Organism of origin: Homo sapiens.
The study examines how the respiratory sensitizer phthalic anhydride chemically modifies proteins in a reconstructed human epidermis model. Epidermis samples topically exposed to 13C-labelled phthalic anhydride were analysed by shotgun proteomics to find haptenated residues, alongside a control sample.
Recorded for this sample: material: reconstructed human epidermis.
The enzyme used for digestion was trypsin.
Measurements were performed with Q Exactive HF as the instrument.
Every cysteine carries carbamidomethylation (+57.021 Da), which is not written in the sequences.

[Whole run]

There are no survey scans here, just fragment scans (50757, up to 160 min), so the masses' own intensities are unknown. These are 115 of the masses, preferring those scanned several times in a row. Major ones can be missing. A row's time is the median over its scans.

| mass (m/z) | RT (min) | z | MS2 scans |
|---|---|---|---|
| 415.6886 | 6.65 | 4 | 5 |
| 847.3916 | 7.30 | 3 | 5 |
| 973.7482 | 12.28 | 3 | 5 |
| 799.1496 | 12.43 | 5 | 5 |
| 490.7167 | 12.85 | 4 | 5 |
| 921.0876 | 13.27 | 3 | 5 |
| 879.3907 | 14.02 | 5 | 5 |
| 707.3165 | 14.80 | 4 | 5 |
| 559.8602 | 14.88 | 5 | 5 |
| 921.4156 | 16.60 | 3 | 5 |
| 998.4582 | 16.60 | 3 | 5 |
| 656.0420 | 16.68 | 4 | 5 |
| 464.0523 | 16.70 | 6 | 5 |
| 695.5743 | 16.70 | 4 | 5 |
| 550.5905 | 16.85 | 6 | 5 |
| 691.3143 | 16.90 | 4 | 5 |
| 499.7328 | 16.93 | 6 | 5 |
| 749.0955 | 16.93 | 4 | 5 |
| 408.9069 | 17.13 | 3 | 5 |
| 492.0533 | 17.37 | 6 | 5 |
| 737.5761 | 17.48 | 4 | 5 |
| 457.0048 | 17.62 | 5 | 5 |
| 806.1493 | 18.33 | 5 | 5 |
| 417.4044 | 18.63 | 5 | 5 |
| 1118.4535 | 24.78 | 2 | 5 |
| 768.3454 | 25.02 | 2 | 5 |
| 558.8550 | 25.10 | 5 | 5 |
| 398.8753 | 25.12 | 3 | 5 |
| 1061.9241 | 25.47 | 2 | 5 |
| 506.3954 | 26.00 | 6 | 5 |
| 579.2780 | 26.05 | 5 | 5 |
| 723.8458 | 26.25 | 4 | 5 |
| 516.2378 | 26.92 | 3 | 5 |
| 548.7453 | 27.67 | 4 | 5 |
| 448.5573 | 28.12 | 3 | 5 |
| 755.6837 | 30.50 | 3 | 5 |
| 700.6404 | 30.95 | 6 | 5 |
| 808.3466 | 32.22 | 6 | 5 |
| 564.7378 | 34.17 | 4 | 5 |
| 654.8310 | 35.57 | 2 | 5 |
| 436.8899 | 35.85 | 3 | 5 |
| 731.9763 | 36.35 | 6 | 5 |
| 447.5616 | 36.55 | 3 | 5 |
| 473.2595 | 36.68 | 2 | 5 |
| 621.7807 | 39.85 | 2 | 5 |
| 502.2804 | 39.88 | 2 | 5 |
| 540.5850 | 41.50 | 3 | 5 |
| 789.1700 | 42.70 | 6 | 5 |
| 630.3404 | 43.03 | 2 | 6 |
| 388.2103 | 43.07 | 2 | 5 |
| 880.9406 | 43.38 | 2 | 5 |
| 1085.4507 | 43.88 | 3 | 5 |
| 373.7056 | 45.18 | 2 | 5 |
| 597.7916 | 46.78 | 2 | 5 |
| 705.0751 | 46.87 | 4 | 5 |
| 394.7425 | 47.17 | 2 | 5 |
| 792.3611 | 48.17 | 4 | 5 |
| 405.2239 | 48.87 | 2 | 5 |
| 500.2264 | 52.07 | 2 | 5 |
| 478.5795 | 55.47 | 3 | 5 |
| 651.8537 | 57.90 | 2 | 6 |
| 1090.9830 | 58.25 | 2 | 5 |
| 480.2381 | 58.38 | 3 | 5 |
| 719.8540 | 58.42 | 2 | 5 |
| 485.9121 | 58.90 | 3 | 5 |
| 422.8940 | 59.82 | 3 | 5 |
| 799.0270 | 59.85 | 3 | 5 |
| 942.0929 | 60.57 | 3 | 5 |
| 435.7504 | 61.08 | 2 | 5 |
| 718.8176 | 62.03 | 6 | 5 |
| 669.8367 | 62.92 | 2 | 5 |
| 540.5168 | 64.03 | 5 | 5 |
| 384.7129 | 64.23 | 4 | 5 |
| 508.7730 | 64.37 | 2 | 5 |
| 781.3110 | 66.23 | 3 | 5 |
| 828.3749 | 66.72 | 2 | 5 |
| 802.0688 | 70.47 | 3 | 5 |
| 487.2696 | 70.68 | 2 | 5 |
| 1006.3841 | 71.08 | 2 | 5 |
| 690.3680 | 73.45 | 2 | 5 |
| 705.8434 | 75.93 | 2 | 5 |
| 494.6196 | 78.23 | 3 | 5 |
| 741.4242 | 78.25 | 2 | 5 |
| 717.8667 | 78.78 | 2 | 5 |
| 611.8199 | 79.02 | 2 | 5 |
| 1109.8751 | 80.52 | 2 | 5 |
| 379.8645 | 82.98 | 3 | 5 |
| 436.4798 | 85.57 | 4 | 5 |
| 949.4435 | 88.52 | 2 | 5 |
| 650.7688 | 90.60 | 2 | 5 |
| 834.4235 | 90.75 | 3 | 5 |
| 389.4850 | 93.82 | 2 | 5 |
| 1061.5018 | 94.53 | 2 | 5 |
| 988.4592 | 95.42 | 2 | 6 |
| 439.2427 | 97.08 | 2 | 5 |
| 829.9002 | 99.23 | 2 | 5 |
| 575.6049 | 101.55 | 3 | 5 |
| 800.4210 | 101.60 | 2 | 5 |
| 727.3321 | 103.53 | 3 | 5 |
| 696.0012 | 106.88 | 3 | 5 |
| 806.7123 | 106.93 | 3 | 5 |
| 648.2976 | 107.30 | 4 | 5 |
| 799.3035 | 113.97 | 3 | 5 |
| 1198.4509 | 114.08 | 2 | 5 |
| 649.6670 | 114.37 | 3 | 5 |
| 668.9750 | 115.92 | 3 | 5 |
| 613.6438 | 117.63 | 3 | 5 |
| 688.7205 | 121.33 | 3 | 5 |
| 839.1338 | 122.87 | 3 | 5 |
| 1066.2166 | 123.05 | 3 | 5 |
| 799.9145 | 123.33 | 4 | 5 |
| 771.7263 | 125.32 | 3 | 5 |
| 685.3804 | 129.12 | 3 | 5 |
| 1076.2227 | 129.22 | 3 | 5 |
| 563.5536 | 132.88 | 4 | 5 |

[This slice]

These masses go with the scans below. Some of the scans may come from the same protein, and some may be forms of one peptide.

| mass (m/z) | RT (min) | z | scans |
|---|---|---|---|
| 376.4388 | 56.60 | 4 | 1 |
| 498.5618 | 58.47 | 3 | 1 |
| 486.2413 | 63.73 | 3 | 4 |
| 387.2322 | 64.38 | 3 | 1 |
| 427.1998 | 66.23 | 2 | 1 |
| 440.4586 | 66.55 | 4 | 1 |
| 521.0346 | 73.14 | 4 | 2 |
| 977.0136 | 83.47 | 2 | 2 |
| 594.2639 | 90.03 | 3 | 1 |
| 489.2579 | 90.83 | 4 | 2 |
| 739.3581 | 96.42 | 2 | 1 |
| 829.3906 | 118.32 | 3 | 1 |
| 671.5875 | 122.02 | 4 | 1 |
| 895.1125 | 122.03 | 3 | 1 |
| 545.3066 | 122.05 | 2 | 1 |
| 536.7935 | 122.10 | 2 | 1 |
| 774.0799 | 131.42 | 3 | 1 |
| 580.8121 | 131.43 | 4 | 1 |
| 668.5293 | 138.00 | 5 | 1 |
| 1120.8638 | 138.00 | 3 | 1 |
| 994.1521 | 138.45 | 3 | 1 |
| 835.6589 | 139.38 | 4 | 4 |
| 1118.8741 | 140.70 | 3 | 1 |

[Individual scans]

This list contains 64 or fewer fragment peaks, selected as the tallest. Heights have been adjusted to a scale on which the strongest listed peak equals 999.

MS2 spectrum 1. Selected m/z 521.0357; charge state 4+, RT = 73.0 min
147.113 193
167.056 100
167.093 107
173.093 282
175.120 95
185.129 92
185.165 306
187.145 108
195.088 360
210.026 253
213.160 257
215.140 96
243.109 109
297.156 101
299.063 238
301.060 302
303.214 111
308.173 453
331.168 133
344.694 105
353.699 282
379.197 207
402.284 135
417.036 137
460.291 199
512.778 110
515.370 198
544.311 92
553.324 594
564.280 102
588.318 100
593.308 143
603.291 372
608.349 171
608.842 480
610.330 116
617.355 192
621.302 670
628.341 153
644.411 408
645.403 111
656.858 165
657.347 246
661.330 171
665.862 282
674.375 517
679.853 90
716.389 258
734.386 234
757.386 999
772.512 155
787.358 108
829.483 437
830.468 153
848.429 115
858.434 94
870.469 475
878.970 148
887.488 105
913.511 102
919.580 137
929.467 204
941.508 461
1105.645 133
Labelled peaks:
147.113  y1
303.214  y2
402.284  y3
515.370  y4
644.411  y5
772.512  y6
919.580  y7
460.291  y7++
1105.645  y9
553.324  y9++
617.355  y10++
674.375  y11++
887.488  y15++
308.173  b3
621.302  b6
734.386  b7
848.429  b8
608.349  y10-H2O++
608.842  y10-NH3++
665.862  y11-NH3++
878.970  y15-NH3++
603.291  b6-H2O
593.308  a6
167.093  int. GH-CO
185.165  int. LV-CO
187.145  int. TL-CO
195.088  int. GH
213.160  int. LV
215.140  int. TL
243.109  int. NQ
Top candidate: LGHPDTLNQGEFKELVRK
Probability correct: 99%
From: Protein S100-A9 (S100A9, P06702)

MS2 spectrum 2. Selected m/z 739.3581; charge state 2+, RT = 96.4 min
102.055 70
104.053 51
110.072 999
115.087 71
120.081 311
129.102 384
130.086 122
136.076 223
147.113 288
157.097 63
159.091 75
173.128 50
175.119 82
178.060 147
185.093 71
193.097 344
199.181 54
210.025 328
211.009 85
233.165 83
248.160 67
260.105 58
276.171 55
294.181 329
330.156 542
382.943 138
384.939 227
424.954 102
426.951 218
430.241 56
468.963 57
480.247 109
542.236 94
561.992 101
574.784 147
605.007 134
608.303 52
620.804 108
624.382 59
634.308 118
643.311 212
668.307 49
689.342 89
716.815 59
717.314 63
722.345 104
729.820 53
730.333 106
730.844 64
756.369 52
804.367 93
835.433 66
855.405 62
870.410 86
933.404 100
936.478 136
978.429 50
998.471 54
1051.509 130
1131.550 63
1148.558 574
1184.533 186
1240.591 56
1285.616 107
Labelled peaks: none
Top candidate: not identified

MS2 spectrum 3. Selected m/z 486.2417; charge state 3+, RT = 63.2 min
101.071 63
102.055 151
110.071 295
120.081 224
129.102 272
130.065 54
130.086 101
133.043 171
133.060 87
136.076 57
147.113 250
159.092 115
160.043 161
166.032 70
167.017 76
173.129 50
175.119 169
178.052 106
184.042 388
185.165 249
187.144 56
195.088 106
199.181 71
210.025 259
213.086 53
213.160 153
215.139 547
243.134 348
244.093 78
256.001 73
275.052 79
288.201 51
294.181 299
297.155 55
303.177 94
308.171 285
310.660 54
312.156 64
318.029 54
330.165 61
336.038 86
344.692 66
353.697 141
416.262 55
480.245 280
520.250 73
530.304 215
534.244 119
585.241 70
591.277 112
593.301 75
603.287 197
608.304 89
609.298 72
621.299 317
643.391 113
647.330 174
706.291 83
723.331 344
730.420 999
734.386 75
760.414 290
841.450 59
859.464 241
Against scan 1, this peptide measures about 624.41 Da lighter. The peaks in common include that scan's b3, b6, b7 and y1.
Labelled peaks:
147.113  y1
294.181  y2
480.245  y4
608.304  y5
723.331  y6
308.171  b3
520.250  b5
621.299  b6
734.386  b7
129.102  y1-H2O
130.086  y1-NH3
591.277  y5-NH3
603.287  b6-H2O
593.301  a6
312.156  int. DTL-H2O
330.165  int. DTL
101.071  imm. Q
102.055  imm. E
110.071  imm. H
120.081  imm. F
Top candidate: LGHPDTLN[Deamidated]QGEFK
Probability correct: 90%
Competing matches: LGHPDTLNQ[Deamidated]GEFK (confidence 5%)
These differ only in where the modification sits.
From: Protein S100-A9 (S100A9, P06702)

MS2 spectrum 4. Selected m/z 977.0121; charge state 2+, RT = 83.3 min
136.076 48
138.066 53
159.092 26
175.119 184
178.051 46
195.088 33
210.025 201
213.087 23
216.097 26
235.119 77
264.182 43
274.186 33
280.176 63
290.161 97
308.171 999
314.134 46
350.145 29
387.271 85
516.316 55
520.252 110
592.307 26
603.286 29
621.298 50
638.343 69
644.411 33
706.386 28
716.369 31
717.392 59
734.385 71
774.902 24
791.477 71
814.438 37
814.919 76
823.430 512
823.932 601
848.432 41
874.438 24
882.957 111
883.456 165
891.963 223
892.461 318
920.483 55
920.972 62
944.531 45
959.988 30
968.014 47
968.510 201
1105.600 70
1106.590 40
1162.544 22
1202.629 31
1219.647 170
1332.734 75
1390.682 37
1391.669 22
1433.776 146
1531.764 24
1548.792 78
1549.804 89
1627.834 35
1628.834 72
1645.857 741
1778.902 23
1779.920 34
Relative to scan 1, this peptide measures about 128.10 Da lighter. Shared peaks include scan 1's b3, b6, b7 and b8. Moved by the same mass: scan 1's y3 to 274.186 (y2 here), y4 to 387.271 (y3 here), y5 to 516.316 (y4 here), y6 to 644.411 (y5 here), y7 to 791.477 (y6 here).
Labelled peaks:
175.119  y1
274.186  y2
387.271  y3
516.316  y4
644.411  y5
791.477  y6
1105.600  y9
1219.647  y10
1332.734  y11
1433.776  y12
717.392  y12++
1548.792  y13
774.902  y13++
1645.857  y14
823.430  y14++
891.963  y15++
920.483  y16++
308.171  b3
520.252  b5
621.298  b6
734.385  b7
848.432  b8
1162.544  b11
1778.902  b16
1202.629  y10-NH3
1531.764  y13-NH3
1627.834  y14-H2O
1628.834  y14-NH3
814.438  y14-H2O++
814.919  y14-NH3++
882.957  y15-H2O++
883.456  y15-NH3++
290.161  b3-H2O
603.286  b6-H2O
716.369  b7-H2O
280.176  a3
706.386  a7
968.014  prec-H2O++
968.510  prec-NH3++
195.088  int. GH
213.087  int. PD
235.119  int. HP
314.134  int. PDT
350.145  int. HPD
823.932  y14++ iso1
892.461  y15++ iso1
1549.804  y13 iso1
Top candidate: LGHPDTLNQGEFKELVR
Probability correct: 99%
From: Protein S100-A9 (S100A9, P06702)

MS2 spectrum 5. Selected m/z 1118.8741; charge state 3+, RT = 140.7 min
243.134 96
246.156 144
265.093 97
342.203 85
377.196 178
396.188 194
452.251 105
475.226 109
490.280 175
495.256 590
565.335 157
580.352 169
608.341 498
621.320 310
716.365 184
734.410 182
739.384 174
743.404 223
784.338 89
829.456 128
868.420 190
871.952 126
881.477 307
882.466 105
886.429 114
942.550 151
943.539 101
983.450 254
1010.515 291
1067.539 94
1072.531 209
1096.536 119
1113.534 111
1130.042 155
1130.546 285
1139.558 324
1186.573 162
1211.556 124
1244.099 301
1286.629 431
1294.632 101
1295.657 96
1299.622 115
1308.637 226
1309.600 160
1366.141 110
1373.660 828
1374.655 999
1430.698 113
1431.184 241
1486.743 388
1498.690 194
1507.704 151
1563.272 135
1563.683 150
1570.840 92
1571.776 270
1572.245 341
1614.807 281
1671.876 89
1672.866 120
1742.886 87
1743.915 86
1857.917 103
Labelled peaks:
246.156  y2
377.196  y3
490.280  y4
621.320  y5
734.410  y6
881.477  y7
1010.515  y8
1139.558  y9
1286.629  y10
1373.660  y11
1486.743  y12
1614.807  y13
1742.886  y14
871.952  y14++
1857.917  y15
1072.531  y18++
1130.042  y19++
1244.099  y21++
342.203  b3
495.256  b4
608.341  b5
739.384  b6
868.420  b7
983.450  b8
1096.536  b9
1211.556  b10
1299.622  y22-H2O++
1498.690  y25-NH3++
243.134  int. IE
396.188  int. IEH[Oxidation]
1130.546  y19++ iso1
1374.655  y11 iso1
Top candidate: VIEH[Oxidation]IMEDLDTNADKQLSFEEFIMLMAR
Probability correct: 99%
From: Protein S100-A9 (S100A9, P06702)

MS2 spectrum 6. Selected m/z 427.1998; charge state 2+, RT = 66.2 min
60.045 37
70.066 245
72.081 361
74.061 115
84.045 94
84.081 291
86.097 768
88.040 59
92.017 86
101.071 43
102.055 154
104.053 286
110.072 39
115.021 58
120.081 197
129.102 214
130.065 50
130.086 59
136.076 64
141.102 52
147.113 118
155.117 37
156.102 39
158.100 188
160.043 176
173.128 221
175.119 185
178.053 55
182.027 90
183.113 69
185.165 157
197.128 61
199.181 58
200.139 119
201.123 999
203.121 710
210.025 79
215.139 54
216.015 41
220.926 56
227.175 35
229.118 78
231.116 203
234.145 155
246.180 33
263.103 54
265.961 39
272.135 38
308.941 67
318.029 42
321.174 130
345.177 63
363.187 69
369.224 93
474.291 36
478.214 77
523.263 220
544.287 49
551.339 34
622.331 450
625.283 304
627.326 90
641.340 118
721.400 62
Labelled peaks:
147.113  y1
234.145  y2
363.187  y3
478.214  y4
625.283  y5
229.118  b2
129.102  y1-H2O
130.086  y1-NH3
345.177  y3-H2O
88.040  a1
201.123  a2
60.045  imm. S
84.045  imm. E-H2O
84.081  imm. K-NH3
86.097  imm. L/I
102.055  imm. E
120.081  imm. F
Top candidate: DIFDESK
Probability correct: 99%
From: Serpin B7 (SERPINB7, O75635)

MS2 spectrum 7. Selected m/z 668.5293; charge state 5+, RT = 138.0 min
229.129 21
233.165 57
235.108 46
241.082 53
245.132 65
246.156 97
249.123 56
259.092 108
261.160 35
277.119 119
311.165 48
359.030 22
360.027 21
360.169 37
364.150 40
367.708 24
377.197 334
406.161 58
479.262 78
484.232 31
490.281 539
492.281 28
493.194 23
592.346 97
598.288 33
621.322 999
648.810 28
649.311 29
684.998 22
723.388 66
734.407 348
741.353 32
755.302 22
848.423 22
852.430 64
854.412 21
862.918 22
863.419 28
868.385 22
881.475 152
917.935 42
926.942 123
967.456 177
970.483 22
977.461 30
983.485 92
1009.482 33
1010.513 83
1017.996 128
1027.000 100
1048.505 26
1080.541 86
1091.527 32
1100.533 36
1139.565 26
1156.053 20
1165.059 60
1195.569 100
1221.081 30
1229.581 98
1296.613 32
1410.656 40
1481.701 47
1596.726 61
Against scan 5, this peptide measures about 15.99 Da lighter. The peaks in common include scan 5's y2, y3, y4, y5, y6, y7, y8 and y9. Shifted by that mass: that scan's b4 to 479.262, b5 to 592.346, b6 to 723.388, b7 to 852.430, b8 to 967.456.
Labelled peaks:
246.156  y2
377.197  y3
490.281  y4
621.322  y5
311.165  y5++
734.407  y6
367.708  y6++
881.475  y7
1010.513  y8
1139.565  y9
479.262  b4
592.346  b5
723.388  b6
852.430  b7
967.456  b8
484.232  b8++
1080.541  b9
1195.569  b10
598.288  b10++
1296.613  b11
648.810  b11++
1410.656  b12
1481.701  b13
741.353  b13++
1596.726  b14
862.918  b15++
926.942  b16++
983.485  b17++
1027.000  b18++
684.998  b18+++
1100.533  b19++
1165.059  b20++
1229.581  b21++
229.129  y2-NH3
360.169  y3-NH3
917.935  b16-H2O++
1017.996  b18-H2O++
1091.527  b19-H2O++
1156.053  b20-H2O++
233.165  int. FI-CO
235.108  int. SF
241.082  int. EE-H2O
245.132  int. IM
249.123  int. FE-CO
259.092  int. EE
261.160  int. FI
277.119  int. FE
364.150  int. SFE
406.161  int. FEE
493.194  int. SFEE
649.311  b11++ iso1
863.419  b15++ iso1
Top candidate: VIEHIMEDLDTNADKQLSFEEFIMLMAR
Probability correct: 99%
From: Protein S100-A9 (S100A9, P06702)

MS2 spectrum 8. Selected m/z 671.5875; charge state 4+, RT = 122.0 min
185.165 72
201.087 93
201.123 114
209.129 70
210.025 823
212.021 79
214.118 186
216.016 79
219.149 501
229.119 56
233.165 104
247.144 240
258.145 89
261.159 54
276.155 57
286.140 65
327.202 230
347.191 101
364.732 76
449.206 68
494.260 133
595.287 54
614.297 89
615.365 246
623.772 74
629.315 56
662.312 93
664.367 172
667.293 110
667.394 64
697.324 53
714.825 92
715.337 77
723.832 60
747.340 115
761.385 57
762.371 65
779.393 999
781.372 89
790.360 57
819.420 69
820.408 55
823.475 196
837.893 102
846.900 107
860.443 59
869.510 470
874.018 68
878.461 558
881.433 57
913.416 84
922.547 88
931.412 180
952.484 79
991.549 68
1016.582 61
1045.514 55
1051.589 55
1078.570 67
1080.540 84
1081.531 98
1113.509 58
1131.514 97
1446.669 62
Labelled peaks:
276.155  y2
347.191  y3
494.260  y4
664.367  y6
779.393  y7
878.461  y8
991.549  y9
1078.570  y10
247.144  b2
449.206  b4
846.900  b15++
258.145  y2-H2O
761.385  y7-H2O
762.371  y7-NH3
860.443  y8-H2O
837.893  b15-H2O++
219.149  a2
201.087  int. AE
201.123  int. LS
229.119  int. DI
233.165  int. LF-CO
261.159  int. LF
286.140  int. N[Deamidated]GL
Top candidate: VFSDINASHKDYDLSIVN[Deamidated]GLFAEK
Probability correct: 90%
From: Serpin B7 (SERPINB7, O75635)

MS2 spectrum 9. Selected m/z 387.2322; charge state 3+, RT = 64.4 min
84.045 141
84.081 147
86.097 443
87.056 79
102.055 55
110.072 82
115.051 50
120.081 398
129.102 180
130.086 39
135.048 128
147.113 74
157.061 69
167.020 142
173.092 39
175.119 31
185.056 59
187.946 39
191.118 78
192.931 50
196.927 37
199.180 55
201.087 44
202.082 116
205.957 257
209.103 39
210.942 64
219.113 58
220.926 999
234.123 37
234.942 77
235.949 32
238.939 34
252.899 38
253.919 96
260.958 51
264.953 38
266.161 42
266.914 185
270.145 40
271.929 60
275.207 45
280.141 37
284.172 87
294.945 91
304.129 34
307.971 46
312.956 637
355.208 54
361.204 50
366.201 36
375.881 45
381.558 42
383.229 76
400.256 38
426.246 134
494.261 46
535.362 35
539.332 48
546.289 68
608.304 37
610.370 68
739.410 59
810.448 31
Labelled peaks:
147.113  y1
275.207  y2
535.362  y4
270.145  b2
383.229  b3
129.102  y1-H2O
130.086  y1-NH3
366.201  b3-NH3
494.261  b4-NH3
608.304  b5-NH3
381.558  prec-NH3+++
84.045  imm. Q-NH3
84.081  imm. K-NH3
86.097  imm. L/I
87.056  imm. N
120.081  imm. F
Top candidate: [Delta:H(2)C(2)]-KDLQNFLKK
Probability correct: 30%
From: Protein S100-A9 (S100A9, P06702), if the peptide is right

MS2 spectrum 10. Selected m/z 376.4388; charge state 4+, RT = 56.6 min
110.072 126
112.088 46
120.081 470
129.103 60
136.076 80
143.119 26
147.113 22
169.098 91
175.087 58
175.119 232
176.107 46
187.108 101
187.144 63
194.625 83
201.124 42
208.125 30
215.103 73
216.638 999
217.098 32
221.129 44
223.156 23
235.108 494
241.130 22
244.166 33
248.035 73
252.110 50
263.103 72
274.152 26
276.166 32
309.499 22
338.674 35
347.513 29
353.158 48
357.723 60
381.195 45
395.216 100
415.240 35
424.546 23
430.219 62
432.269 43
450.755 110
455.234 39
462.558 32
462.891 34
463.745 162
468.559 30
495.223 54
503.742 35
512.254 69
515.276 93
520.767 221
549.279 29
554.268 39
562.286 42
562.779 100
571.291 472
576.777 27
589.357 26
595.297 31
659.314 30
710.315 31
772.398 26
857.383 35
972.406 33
Labelled peaks:
175.119  y1
432.269  y3
216.638  y3++
274.152  y4++
338.674  y5++
395.216  y6++
463.745  y7++
309.499  y7+++
520.767  y8++
347.513  y8+++
571.291  y9++
381.195  y9+++
430.219  y10+++
468.559  y11+++
215.103  b2
415.240  y3-NH3
208.125  y3-NH3++
659.314  y5-NH3
772.398  y6-NH3
455.234  y7-NH3++
512.254  y8-NH3++
562.286  y9-H2O++
562.779  y9-NH3++
187.108  a2
235.108  int. DF-CO
252.110  int. NH
263.103  int. DF
353.158  int. TNH
495.223  int. HLED
110.072  imm. H
112.088  imm. R-NH3
120.081  imm. F
Top candidate: VDFTNHLEDTRR
Probability correct: 99%
From: Serpin B7 (SERPINB7, O75635)

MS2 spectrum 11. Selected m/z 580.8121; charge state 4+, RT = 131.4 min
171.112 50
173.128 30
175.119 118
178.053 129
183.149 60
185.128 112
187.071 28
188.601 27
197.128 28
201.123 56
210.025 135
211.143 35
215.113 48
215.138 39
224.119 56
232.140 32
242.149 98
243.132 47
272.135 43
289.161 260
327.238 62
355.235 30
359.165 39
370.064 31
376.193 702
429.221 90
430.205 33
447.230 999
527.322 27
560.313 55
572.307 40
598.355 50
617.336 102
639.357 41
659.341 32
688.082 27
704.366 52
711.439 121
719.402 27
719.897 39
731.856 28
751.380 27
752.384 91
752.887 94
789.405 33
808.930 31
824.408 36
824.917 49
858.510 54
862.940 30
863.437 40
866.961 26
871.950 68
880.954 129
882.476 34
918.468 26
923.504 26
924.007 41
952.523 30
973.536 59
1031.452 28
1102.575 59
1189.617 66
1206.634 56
Labelled peaks:
175.119  y1
232.140  y2
289.161  y3
376.193  y4
188.601  y4++
447.230  y5
224.119  y5++
560.313  y6
617.336  y7
704.366  y8
731.856  y15++
185.128  b2
242.149  b3
355.235  b4
598.355  b6
711.439  b7
858.510  b8
973.536  b9
1102.575  b10
1189.617  b11
752.384  b14++
808.930  b15++
880.954  b17++
215.113  y2-NH3
272.135  y3-NH3
359.165  y4-NH3
429.221  y5-H2O
430.205  y5-NH3
871.950  b17-H2O++
327.238  a4
171.112  int. LG
173.128  int. LS-CO
187.071  int. AD
201.123  int. LS
752.887  b14++ iso1
Top candidate: ALGLKDIFDESKADLSGIASGGR
Probability correct: 99%
From: Serpin B7 (SERPINB7, O75635)

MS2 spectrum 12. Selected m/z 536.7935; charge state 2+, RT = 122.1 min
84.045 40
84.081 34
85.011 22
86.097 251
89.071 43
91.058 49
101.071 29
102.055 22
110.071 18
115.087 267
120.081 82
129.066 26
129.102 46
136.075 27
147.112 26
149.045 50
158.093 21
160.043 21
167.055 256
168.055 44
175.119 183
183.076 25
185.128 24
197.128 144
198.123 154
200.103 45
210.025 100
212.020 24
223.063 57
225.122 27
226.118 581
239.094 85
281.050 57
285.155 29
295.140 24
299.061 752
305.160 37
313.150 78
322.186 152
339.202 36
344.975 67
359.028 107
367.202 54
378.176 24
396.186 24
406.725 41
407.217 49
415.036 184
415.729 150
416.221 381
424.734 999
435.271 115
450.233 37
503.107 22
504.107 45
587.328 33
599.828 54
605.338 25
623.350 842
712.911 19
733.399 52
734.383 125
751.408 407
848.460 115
Labelled peaks:
175.119  y1
322.186  y2
435.271  y3
623.350  y5
848.460  y7
424.734  y7++
225.122  b2
450.233  b4
158.093  y1-NH3
305.160  y2-NH3
605.338  y5-H2O
367.202  y6-H2O++
415.729  y7-H2O++
416.221  y7-NH3++
84.045  a1
197.128  a2
198.123  int. PQ-CO
226.118  int. PQ
295.140  int. PQS-H2O
313.150  int. PQS
339.202  int. LPQ
86.097  imm. L/I
101.071  imm. Q
120.081  imm. F
Top candidate: [Gln->pyro-Glu]-QLPQSTLFR
Probability correct: 99%
From: Serpin B7 (SERPINB7, O75635)

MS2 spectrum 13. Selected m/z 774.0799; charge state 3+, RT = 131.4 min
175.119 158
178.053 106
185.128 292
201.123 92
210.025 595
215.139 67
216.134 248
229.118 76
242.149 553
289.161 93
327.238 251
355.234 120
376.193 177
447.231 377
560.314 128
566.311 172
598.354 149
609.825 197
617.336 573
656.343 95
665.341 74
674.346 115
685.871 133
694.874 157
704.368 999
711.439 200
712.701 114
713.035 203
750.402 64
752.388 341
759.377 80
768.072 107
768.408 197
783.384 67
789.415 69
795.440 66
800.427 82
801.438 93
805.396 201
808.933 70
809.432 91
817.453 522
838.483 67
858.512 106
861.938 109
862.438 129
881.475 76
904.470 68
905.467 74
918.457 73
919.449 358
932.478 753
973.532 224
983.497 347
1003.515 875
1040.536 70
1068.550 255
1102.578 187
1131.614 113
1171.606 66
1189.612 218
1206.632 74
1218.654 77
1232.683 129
Same neutral mass as scan 11, in a different charge state and at about the same time. Shared peaks include scan 11's b15++, y1, y3, y4, y5, y6, y7 and y8.
Labelled peaks:
175.119  y1
289.161  y3
376.193  y4
447.231  y5
560.314  y6
617.336  y7
704.368  y8
817.453  y9
932.478  y10
1003.515  y11
1131.614  y12
566.311  y12++
1218.654  y13
609.825  y13++
674.346  y14++
805.396  y16++
861.938  y17++
919.449  y18++
983.497  y19++
1068.550  y21++
712.701  y21+++
750.402  y22+++
185.128  b2
242.149  b3
355.234  b4
598.354  b6
711.439  b7
858.512  b8
973.532  b9
1102.578  b10
1189.612  b11
694.874  b13++
752.388  b14++
808.933  b15++
800.427  y9-NH3
665.341  y14-H2O++
1171.606  b11-H2O
685.871  b13-H2O++
327.238  a4
768.072  prec-H2O+++
768.408  prec-NH3+++
201.123  int. LS
216.134  int. SK
229.118  int. DI
713.035  y21+++ iso1
809.432  b15++ iso1
862.438  y17++ iso1
Top candidate: ALGLKDIFDESKADLSGIASGGR
Probability correct: 99%
From: Serpin B7 (SERPINB7, O75635)

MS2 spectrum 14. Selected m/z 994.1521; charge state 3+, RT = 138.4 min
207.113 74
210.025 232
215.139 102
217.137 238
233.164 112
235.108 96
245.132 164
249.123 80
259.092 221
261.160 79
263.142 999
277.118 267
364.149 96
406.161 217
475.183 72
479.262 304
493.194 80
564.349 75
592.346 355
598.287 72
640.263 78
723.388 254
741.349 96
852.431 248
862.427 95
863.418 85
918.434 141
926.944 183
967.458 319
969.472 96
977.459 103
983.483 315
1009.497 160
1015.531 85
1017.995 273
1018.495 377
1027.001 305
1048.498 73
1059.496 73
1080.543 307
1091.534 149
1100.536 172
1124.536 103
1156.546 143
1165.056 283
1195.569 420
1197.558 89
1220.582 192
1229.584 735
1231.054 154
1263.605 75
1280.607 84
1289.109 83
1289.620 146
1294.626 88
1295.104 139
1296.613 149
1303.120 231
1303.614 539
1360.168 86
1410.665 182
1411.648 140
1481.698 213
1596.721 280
Relative to scan 7, the neutral mass is about 358.18 Da lighter. Recurring here: scan 7's b13++, b14, b16++, b17++, b18++, b19++, b20++ and b21++. Moved by the same mass: scan 7's y5 to 263.142 (y2 here).
Labelled peaks:
263.142  y2
479.262  b4
592.346  b5
723.388  b6
852.431  b7
967.458  b8
1080.543  b9
1195.569  b10
598.287  b10++
1296.613  b11
1410.665  b12
1481.698  b13
741.349  b13++
1596.721  b14
926.944  b16++
983.483  b17++
1027.001  b18++
1100.536  b19++
1165.056  b20++
1229.584  b21++
1303.120  b22++
245.132  y2-H2O
918.434  b16-NH3++
1017.995  b18-H2O++
1018.495  b18-NH3++
1091.534  b19-H2O++
1156.546  b20-NH3++
1220.582  b21-H2O++
564.349  a5
207.113  int. SF-CO
233.164  int. FI-CO
235.108  int. SF
249.123  int. FE-CO
259.092  int. EE
261.160  int. FI
277.118  int. FE
364.149  int. SFE
406.161  int. FEE
493.194  int. SFEE
1303.614  b22++ iso1
Top candidate: VIEHIMEDLDTNADKQLSFEEFIML
Probability correct: 99%
From: Protein S100-A9 (S100A9, P06702)

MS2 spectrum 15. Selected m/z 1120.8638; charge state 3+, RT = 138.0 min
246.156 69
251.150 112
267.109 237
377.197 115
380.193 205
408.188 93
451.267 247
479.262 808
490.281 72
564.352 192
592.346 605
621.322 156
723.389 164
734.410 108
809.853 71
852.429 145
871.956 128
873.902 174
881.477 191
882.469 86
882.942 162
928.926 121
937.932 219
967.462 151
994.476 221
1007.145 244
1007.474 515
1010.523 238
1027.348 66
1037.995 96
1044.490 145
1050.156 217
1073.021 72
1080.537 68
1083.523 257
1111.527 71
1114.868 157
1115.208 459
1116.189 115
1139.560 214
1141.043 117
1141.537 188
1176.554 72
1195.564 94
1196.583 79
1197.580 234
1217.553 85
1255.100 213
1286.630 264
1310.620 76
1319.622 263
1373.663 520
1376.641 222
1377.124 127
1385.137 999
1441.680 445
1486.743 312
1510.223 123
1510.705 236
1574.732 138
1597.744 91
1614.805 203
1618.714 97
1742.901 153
Against scan 7, this peptide measures about 21.96 Da heavier. The peaks in common include that scan's y2, y3, y4, y5, y6, y7, y8 and y9. Moved by the same mass, divided by the ion's charge: that scan's b10 to 1217.553, b14 to 1618.714, b15++ to 873.902, b16++ to 937.932, b17++ to 994.476.
Labelled peaks:
246.156  y2
377.197  y3
490.281  y4
621.322  y5
734.410  y6
881.477  y7
1010.523  y8
1139.560  y9
1286.630  y10
1373.663  y11
1486.743  y12
1614.805  y13
1742.901  y14
871.956  y14++
1141.043  y19++
1197.580  y20++
1255.100  y21++
1319.622  y22++
1385.137  y23++
1441.680  y24++
1510.223  y25++
1007.145  y25+++
1574.732  y26++
1050.156  y26+++
479.262  b4
592.346  b5
723.389  b6
852.429  b7
967.462  b8
1080.537  b9
1217.553  b10
1618.714  b14
809.853  b14++
873.902  b15++
937.932  b16++
994.476  b17++
1037.995  b18++
1111.527  b19++
1310.620  y22-H2O++
928.926  b16-H2O++
451.267  a4
564.352  a5
1114.868  prec-H2O+++
1115.208  prec-NH3+++
251.150  int. HI
267.109  int. EH
380.193  int. IEH
1007.474  y25+++ iso1
1141.537  y19++ iso1
Top candidate: VIEHIMEDLDTNADKQLSFEEFIMLMAR with a sodium ion in place of a proton (+21.982 Da) (unlocalised)
Probability correct: 90%
From: Protein S100-A9 (S100A9, P06702)

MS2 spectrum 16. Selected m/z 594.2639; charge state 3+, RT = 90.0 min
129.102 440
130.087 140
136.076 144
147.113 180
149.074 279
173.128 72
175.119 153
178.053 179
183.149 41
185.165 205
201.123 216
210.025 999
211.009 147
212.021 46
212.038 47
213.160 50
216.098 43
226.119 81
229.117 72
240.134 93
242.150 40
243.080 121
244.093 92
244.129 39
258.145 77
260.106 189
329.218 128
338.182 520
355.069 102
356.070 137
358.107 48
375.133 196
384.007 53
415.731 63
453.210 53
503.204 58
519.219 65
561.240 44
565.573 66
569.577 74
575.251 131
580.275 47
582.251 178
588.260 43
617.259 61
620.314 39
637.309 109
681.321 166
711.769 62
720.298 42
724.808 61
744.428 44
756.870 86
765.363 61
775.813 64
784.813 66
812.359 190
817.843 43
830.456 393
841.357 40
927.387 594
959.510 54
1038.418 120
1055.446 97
Labelled peaks:
147.113  y1
720.298  y12++
784.813  y13++
841.357  y14++
561.240  y14+++
213.160  b2
240.134  b4++
503.204  b8++
617.259  b10++
724.808  b12++
817.843  b14++
129.102  y1-H2O
130.087  y1-NH3
244.129  y2-H2O
711.769  y12-NH3++
775.813  y13-H2O++
185.165  a2
588.260  prec-H2O+++
Top candidate: VIEHIMEDLDTNADK with a calcium ion in place of two protons (+37.947 Da) (unlocalised)
Probability correct: 40%
From: Protein S100-A9 (S100A9, P06702), if the peptide is right

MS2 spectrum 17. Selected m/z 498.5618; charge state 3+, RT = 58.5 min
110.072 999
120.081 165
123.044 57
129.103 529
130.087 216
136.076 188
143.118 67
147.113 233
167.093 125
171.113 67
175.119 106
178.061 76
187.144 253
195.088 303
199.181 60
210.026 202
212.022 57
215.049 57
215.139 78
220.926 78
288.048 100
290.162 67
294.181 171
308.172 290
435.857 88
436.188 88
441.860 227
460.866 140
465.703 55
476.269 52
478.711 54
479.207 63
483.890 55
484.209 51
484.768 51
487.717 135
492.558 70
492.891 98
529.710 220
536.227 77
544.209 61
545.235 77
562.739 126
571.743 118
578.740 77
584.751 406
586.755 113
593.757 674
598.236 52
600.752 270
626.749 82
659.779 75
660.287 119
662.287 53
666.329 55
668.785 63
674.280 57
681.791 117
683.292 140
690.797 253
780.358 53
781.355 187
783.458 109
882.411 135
Relative to scan 3, the neutral mass is about 36.96 Da heavier. The peaks in common include that scan's b3, y1 and y2.
Labelled peaks:
147.113  y1
294.181  y2
487.717  y8++
545.235  y9++
593.757  y10++
662.287  y11++
441.860  y11+++
690.797  y12++
460.866  y12+++
171.113  b2
308.172  b3
600.752  b11++
674.280  b12++
129.103  y1-H2O
130.087  y1-NH3
478.711  y8-H2O++
479.207  y8-NH3++
536.227  y9-H2O++
584.751  y10-H2O++
681.791  y12-H2O++
290.162  b3-H2O
143.118  a2
492.558  prec-H2O+++
492.891  prec-NH3+++
167.093  int. GH-CO
187.144  int. TL-CO
195.088  int. GH
215.139  int. TL
110.072  imm. H
120.081  imm. F
Top candidate: LGHPDTLNQGEFK and a calcium ion in place of two protons (+37.947 Da), position not fixed by the fragments
Probability correct: 90%
From: Protein S100-A9 (S100A9, P06702)

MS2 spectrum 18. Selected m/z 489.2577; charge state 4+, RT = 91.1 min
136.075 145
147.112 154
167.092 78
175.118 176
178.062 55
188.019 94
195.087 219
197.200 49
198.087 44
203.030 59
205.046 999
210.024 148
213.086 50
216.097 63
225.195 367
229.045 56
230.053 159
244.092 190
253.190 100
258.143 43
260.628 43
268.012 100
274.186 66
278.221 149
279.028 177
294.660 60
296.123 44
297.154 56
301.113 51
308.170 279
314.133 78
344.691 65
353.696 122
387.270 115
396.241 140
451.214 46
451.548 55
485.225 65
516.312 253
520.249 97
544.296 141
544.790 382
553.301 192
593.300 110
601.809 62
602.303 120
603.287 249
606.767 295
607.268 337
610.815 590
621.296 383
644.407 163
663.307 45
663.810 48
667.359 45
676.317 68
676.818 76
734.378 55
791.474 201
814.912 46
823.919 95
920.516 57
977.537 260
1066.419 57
Compared with scan 4, the neutral mass is about 0.99 Da heavier. Shared peaks include that scan's b6, b7, y1, y2, y3, y4, y5 and y6. Shifted by that mass, divided by the ion's charge: scan 4's y14++ to 823.919.
Labelled peaks:
175.118  y1
274.186  y2
387.270  y3
516.312  y4
644.407  y5
791.474  y6
396.241  y6++
920.516  y7
977.537  y8
553.301  y9++
610.815  y10++
667.359  y11++
823.919  y14++
308.170  b3
520.249  b5
260.628  b5++
621.296  b6
734.378  b7
544.296  y9-H2O++
544.790  y9-NH3++
601.809  y10-H2O++
602.303  y10-NH3++
814.912  y14-H2O++
603.287  b6-H2O
593.300  a6
167.092  int. GH-CO
195.087  int. GH
213.086  int. PD
216.097  int. N[Deamidated]Q-CO
244.092  int. N[Deamidated]Q
258.143  int. KE
296.123  int. PDT-H2O
301.113  int. N[Deamidated]QG
314.133  int. PDT
Top candidate: LGHPDTLN[Deamidated]QGEFKELVR
Probability correct: 98%
From: Protein S100-A9 (S100A9, P06702)

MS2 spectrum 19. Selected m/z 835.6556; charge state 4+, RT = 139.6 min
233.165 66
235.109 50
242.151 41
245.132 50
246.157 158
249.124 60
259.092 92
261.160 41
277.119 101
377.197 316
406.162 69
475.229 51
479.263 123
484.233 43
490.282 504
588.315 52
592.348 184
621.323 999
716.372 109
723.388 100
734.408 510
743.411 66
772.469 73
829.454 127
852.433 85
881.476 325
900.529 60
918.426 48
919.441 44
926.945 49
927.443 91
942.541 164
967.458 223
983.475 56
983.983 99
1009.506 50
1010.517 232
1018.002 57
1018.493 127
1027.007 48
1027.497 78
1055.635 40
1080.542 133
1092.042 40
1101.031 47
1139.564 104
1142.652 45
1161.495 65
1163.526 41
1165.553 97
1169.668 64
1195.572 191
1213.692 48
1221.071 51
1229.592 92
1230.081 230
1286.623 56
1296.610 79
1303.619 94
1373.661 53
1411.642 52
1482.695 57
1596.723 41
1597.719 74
Against scan 7, this peptide measures about 0.98 Da heavier. The peaks in common include that scan's y2, y3, y4, y5, y6, y7, y8 and y9. Moved by the same mass, divided by the ion's charge: that scan's b12 to 1411.642, b13 to 1482.695, b14 to 1597.719, b16++ to 927.443, b17++ to 983.983.
Labelled peaks:
246.157  y2
377.197  y3
490.282  y4
621.323  y5
734.408  y6
881.476  y7
1010.517  y8
1139.564  y9
1286.623  y10
1373.661  y11
479.263  b4
592.348  b5
723.388  b6
852.433  b7
967.458  b8
484.233  b8++
1080.542  b9
1195.572  b10
1296.610  b11
1411.642  b12
1482.695  b13
1597.719  b14
927.443  b16++
983.983  b17++
1027.497  b18++
1101.031  b19++
1165.553  b20++
1230.081  b21++
1303.619  b22++
475.229  b8-H2O++
918.426  b16-H2O++
1018.493  b18-H2O++
1221.071  b21-H2O++
233.165  int. FI-CO
235.109  int. SF
242.151  int. QL
245.132  int. IM
249.124  int. FE-CO
259.092  int. EE
261.160  int. FI
277.119  int. FE
406.162  int. FEE
Top candidate: VIEHIMEDLDTN[Deamidated]ADKQLSFEEFIMLMAR
Probability correct: 90%
Competing matches: VIEHIMEDLDTNADKQ[Deamidated]LSFEEFIMLMAR (confidence 5%)
These differ only in where the modification sits.
From: Protein S100-A9 (S100A9, P06702)

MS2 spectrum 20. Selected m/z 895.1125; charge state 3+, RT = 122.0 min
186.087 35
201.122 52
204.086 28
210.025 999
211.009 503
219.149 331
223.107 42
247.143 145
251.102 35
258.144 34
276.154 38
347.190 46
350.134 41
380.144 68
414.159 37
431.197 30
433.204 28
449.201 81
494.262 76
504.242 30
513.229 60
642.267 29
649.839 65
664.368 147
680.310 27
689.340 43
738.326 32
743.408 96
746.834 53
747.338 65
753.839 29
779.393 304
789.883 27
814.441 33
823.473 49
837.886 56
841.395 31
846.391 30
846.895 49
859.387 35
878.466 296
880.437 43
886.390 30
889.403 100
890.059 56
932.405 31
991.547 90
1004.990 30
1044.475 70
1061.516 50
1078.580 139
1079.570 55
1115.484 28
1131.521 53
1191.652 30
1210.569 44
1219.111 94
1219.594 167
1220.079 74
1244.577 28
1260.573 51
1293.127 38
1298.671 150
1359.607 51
The same neutral mass as scan 8, in a different charge state and at about the same time. The peaks in common include scan 8's y2, y3, y4, y6, y7, y8, y9 and y10.
Labelled peaks:
276.154  y2
347.190  y3
494.262  y4
664.368  y6
779.393  y7
878.466  y8
991.547  y9
1078.580  y10
1191.652  y11
1061.516  y19++
1219.111  y22++
247.143  b2
449.201  b4
746.834  b13++
846.895  b15++
258.144  y2-H2O
1210.569  y22-NH3++
431.197  b4-H2O
1359.607  b12-H2O
680.310  b12-H2O++
738.326  b13-NH3++
837.886  b15-H2O++
219.149  a2
350.134  int. FSD
433.204  int. N[Deamidated]GLF
747.338  b13++ iso1
Top candidate: VFSDINASHKDYDLSIVN[Deamidated]GLFAEK
Probability correct: 99%
From: Serpin B7 (SERPINB7, O75635)

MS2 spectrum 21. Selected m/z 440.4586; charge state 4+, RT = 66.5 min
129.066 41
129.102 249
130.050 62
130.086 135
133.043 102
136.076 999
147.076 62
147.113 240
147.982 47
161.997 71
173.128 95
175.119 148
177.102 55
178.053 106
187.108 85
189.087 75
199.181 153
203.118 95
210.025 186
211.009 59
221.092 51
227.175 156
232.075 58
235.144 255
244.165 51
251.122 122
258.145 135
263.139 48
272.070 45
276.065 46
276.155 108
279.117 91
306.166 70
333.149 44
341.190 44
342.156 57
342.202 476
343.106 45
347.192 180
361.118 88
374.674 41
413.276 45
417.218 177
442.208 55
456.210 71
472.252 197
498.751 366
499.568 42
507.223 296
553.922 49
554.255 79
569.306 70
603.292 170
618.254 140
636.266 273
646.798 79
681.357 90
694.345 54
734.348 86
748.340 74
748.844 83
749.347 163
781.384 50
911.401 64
Labelled peaks:
147.113  y1
276.155  y2
347.192  y3
507.223  y4
636.266  y5
749.347  y6
646.798  y10++
748.844  y12++
499.568  y12+++
553.922  y13+++
263.139  b2
129.102  y1-H2O
130.086  y1-NH3
258.145  y2-H2O
618.254  y5-H2O
235.144  a2
221.092  int. YG
232.075  int. CA
342.156  int. GFH
343.106  int. ECA-H2O
361.118  int. ECA
133.043  imm. C(cam)
136.076  imm. Y
554.255  y13+++ iso1
Top candidate: VYGFHKDYIECAEK
Probability correct: 99%
From: Serpin B7 (SERPINB7, O75635)

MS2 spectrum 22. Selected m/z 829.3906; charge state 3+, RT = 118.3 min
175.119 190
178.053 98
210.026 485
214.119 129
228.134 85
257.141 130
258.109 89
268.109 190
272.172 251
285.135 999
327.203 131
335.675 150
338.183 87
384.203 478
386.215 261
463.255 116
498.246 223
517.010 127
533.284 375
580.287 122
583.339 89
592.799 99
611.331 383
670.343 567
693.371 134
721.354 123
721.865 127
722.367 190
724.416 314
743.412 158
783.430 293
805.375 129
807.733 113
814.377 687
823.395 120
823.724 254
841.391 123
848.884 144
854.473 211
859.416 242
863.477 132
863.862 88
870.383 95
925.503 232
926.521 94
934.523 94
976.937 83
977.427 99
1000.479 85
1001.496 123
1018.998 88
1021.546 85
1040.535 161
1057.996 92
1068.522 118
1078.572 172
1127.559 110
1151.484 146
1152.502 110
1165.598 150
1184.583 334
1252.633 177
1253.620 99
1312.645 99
Labelled peaks:
175.119  y1
338.183  y2
805.375  y13++
848.884  y14++
721.354  b14++
859.416  b9-H2O
823.395  prec-H2O+++
823.724  prec-NH3+++
Top candidate: SGSPNLPHSVSSYKSREDGYYR
Probability correct: 20%
Competing matches: ENKN[Deamidated]EKVIEHIMEDLDTNADK (confidence 15%)
More than one peptide fits the precursor and some of the fragments.

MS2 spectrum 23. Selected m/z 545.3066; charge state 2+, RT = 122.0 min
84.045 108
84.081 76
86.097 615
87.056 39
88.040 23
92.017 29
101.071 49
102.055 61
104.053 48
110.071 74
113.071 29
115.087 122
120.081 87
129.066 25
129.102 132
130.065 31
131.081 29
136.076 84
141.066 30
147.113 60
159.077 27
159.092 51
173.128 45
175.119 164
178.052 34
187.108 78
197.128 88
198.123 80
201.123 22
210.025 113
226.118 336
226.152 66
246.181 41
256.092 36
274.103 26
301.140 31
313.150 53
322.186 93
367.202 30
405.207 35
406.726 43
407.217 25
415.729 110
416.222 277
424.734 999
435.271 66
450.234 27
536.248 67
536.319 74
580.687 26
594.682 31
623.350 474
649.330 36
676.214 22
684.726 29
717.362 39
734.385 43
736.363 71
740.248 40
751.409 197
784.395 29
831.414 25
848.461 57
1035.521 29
Against scan 12, this peptide measures about 17.03 Da heavier. Shared peaks include that scan's y1, y2, y3, y5, y7 and y7++.
Labelled peaks:
175.119  y1
322.186  y2
435.271  y3
536.319  y4
623.350  y5
751.409  y6
848.461  y7
424.734  y7++
734.385  y6-NH3
367.202  y6-H2O++
415.729  y7-H2O++
416.222  y7-NH3++
450.234  b4-NH3
101.071  a1
198.123  int. PQ-CO
226.118  int. PQ
313.150  int. PQS
84.045  imm. Q-NH3
86.097  imm. L/I
120.081  imm. F
Top candidate: QLPQSTLFR
Probability correct: 99%
From: Serpin B7 (SERPINB7, O75635)

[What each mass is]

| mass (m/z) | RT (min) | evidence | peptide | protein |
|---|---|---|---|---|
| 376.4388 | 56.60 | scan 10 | VDFTNHLEDTRR | SERPINB7 |
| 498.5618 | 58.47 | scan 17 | LGHPDTLNQGEFK + a calcium ion in place of two protons (+37.947 Da) (site open) | S100A9 |
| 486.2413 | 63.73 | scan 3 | LGHPDTLN[Deamidated]QGEFK (site uncertain) | S100A9 |
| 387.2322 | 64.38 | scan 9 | [Delta:H(2)C(2)]-KDLQNFLKK (only a guess) | S100A9, if the peptide is right |
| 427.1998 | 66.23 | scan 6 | DIFDESK | SERPINB7 |
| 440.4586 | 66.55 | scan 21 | VYGFHKDYIECAEK | SERPINB7 |
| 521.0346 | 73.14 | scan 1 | LGHPDTLNQGEFKELVRK | S100A9 |
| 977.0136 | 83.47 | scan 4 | LGHPDTLNQGEFKELVR | S100A9 |
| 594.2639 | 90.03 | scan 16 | VIEHIMEDLDTNADK and a calcium ion in place of two protons (+37.947 Da), position not fixed by the fragments (only a guess) | S100A9, if the peptide is right |
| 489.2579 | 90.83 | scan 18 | LGHPDTLN[Deamidated]QGEFKELVR | S100A9 |
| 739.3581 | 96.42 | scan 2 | unlabelled | - |
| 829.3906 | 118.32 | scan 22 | SGSPNLPHSVSSYKSREDGYYR (only a guess) | - |
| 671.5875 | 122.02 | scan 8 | VFSDINASHKDYDLSIVN[Deamidated]GLFAEK | SERPINB7 |
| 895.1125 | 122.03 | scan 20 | VFSDINASHKDYDLSIVN[Deamidated]GLFAEK | SERPINB7 |
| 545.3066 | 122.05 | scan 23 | QLPQSTLFR | SERPINB7 |
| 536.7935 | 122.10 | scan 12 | [Gln->pyro-Glu]-QLPQSTLFR | SERPINB7 |
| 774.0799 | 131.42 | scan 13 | ALGLKDIFDESKADLSGIASGGR | SERPINB7 |
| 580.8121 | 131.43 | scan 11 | ALGLKDIFDESKADLSGIASGGR | SERPINB7 |
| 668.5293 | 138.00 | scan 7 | VIEHIMEDLDTNADKQLSFEEFIMLMAR | S100A9 |
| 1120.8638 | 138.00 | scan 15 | VIEHIMEDLDTNADKQLSFEEFIMLMAR with a sodium ion in place of a proton (+21.982 Da); the site is not settled | S100A9 |
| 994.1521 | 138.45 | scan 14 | VIEHIMEDLDTNADKQLSFEEFIML | S100A9 |
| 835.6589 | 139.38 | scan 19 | VIEHIMEDLDTN[Deamidated]ADKQLSFEEFIMLMAR (site uncertain) | S100A9 |
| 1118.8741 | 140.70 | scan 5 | VIEH[Oxidation]IMEDLDTNADKQLSFEEFIMLMAR | S100A9 |

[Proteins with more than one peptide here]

- Scans 1, 3, 4, 5, 7, 14, 15, 17, 18 and 19: 5 peptides of Protein S100-A9 (S100A9, P06702). These scans cover residues 26-43 and 58-85 of its 114 residues. Scans 9 and 16 may belong here too.
- Scans 6, 8, 10, 11, 12, 13, 20, 21 and 23: 6 peptides of Serpin B7 (SERPINB7, O75635). These scans cover residues 83-120, 129-140, 293-315 and 348-356 of its 380 residues.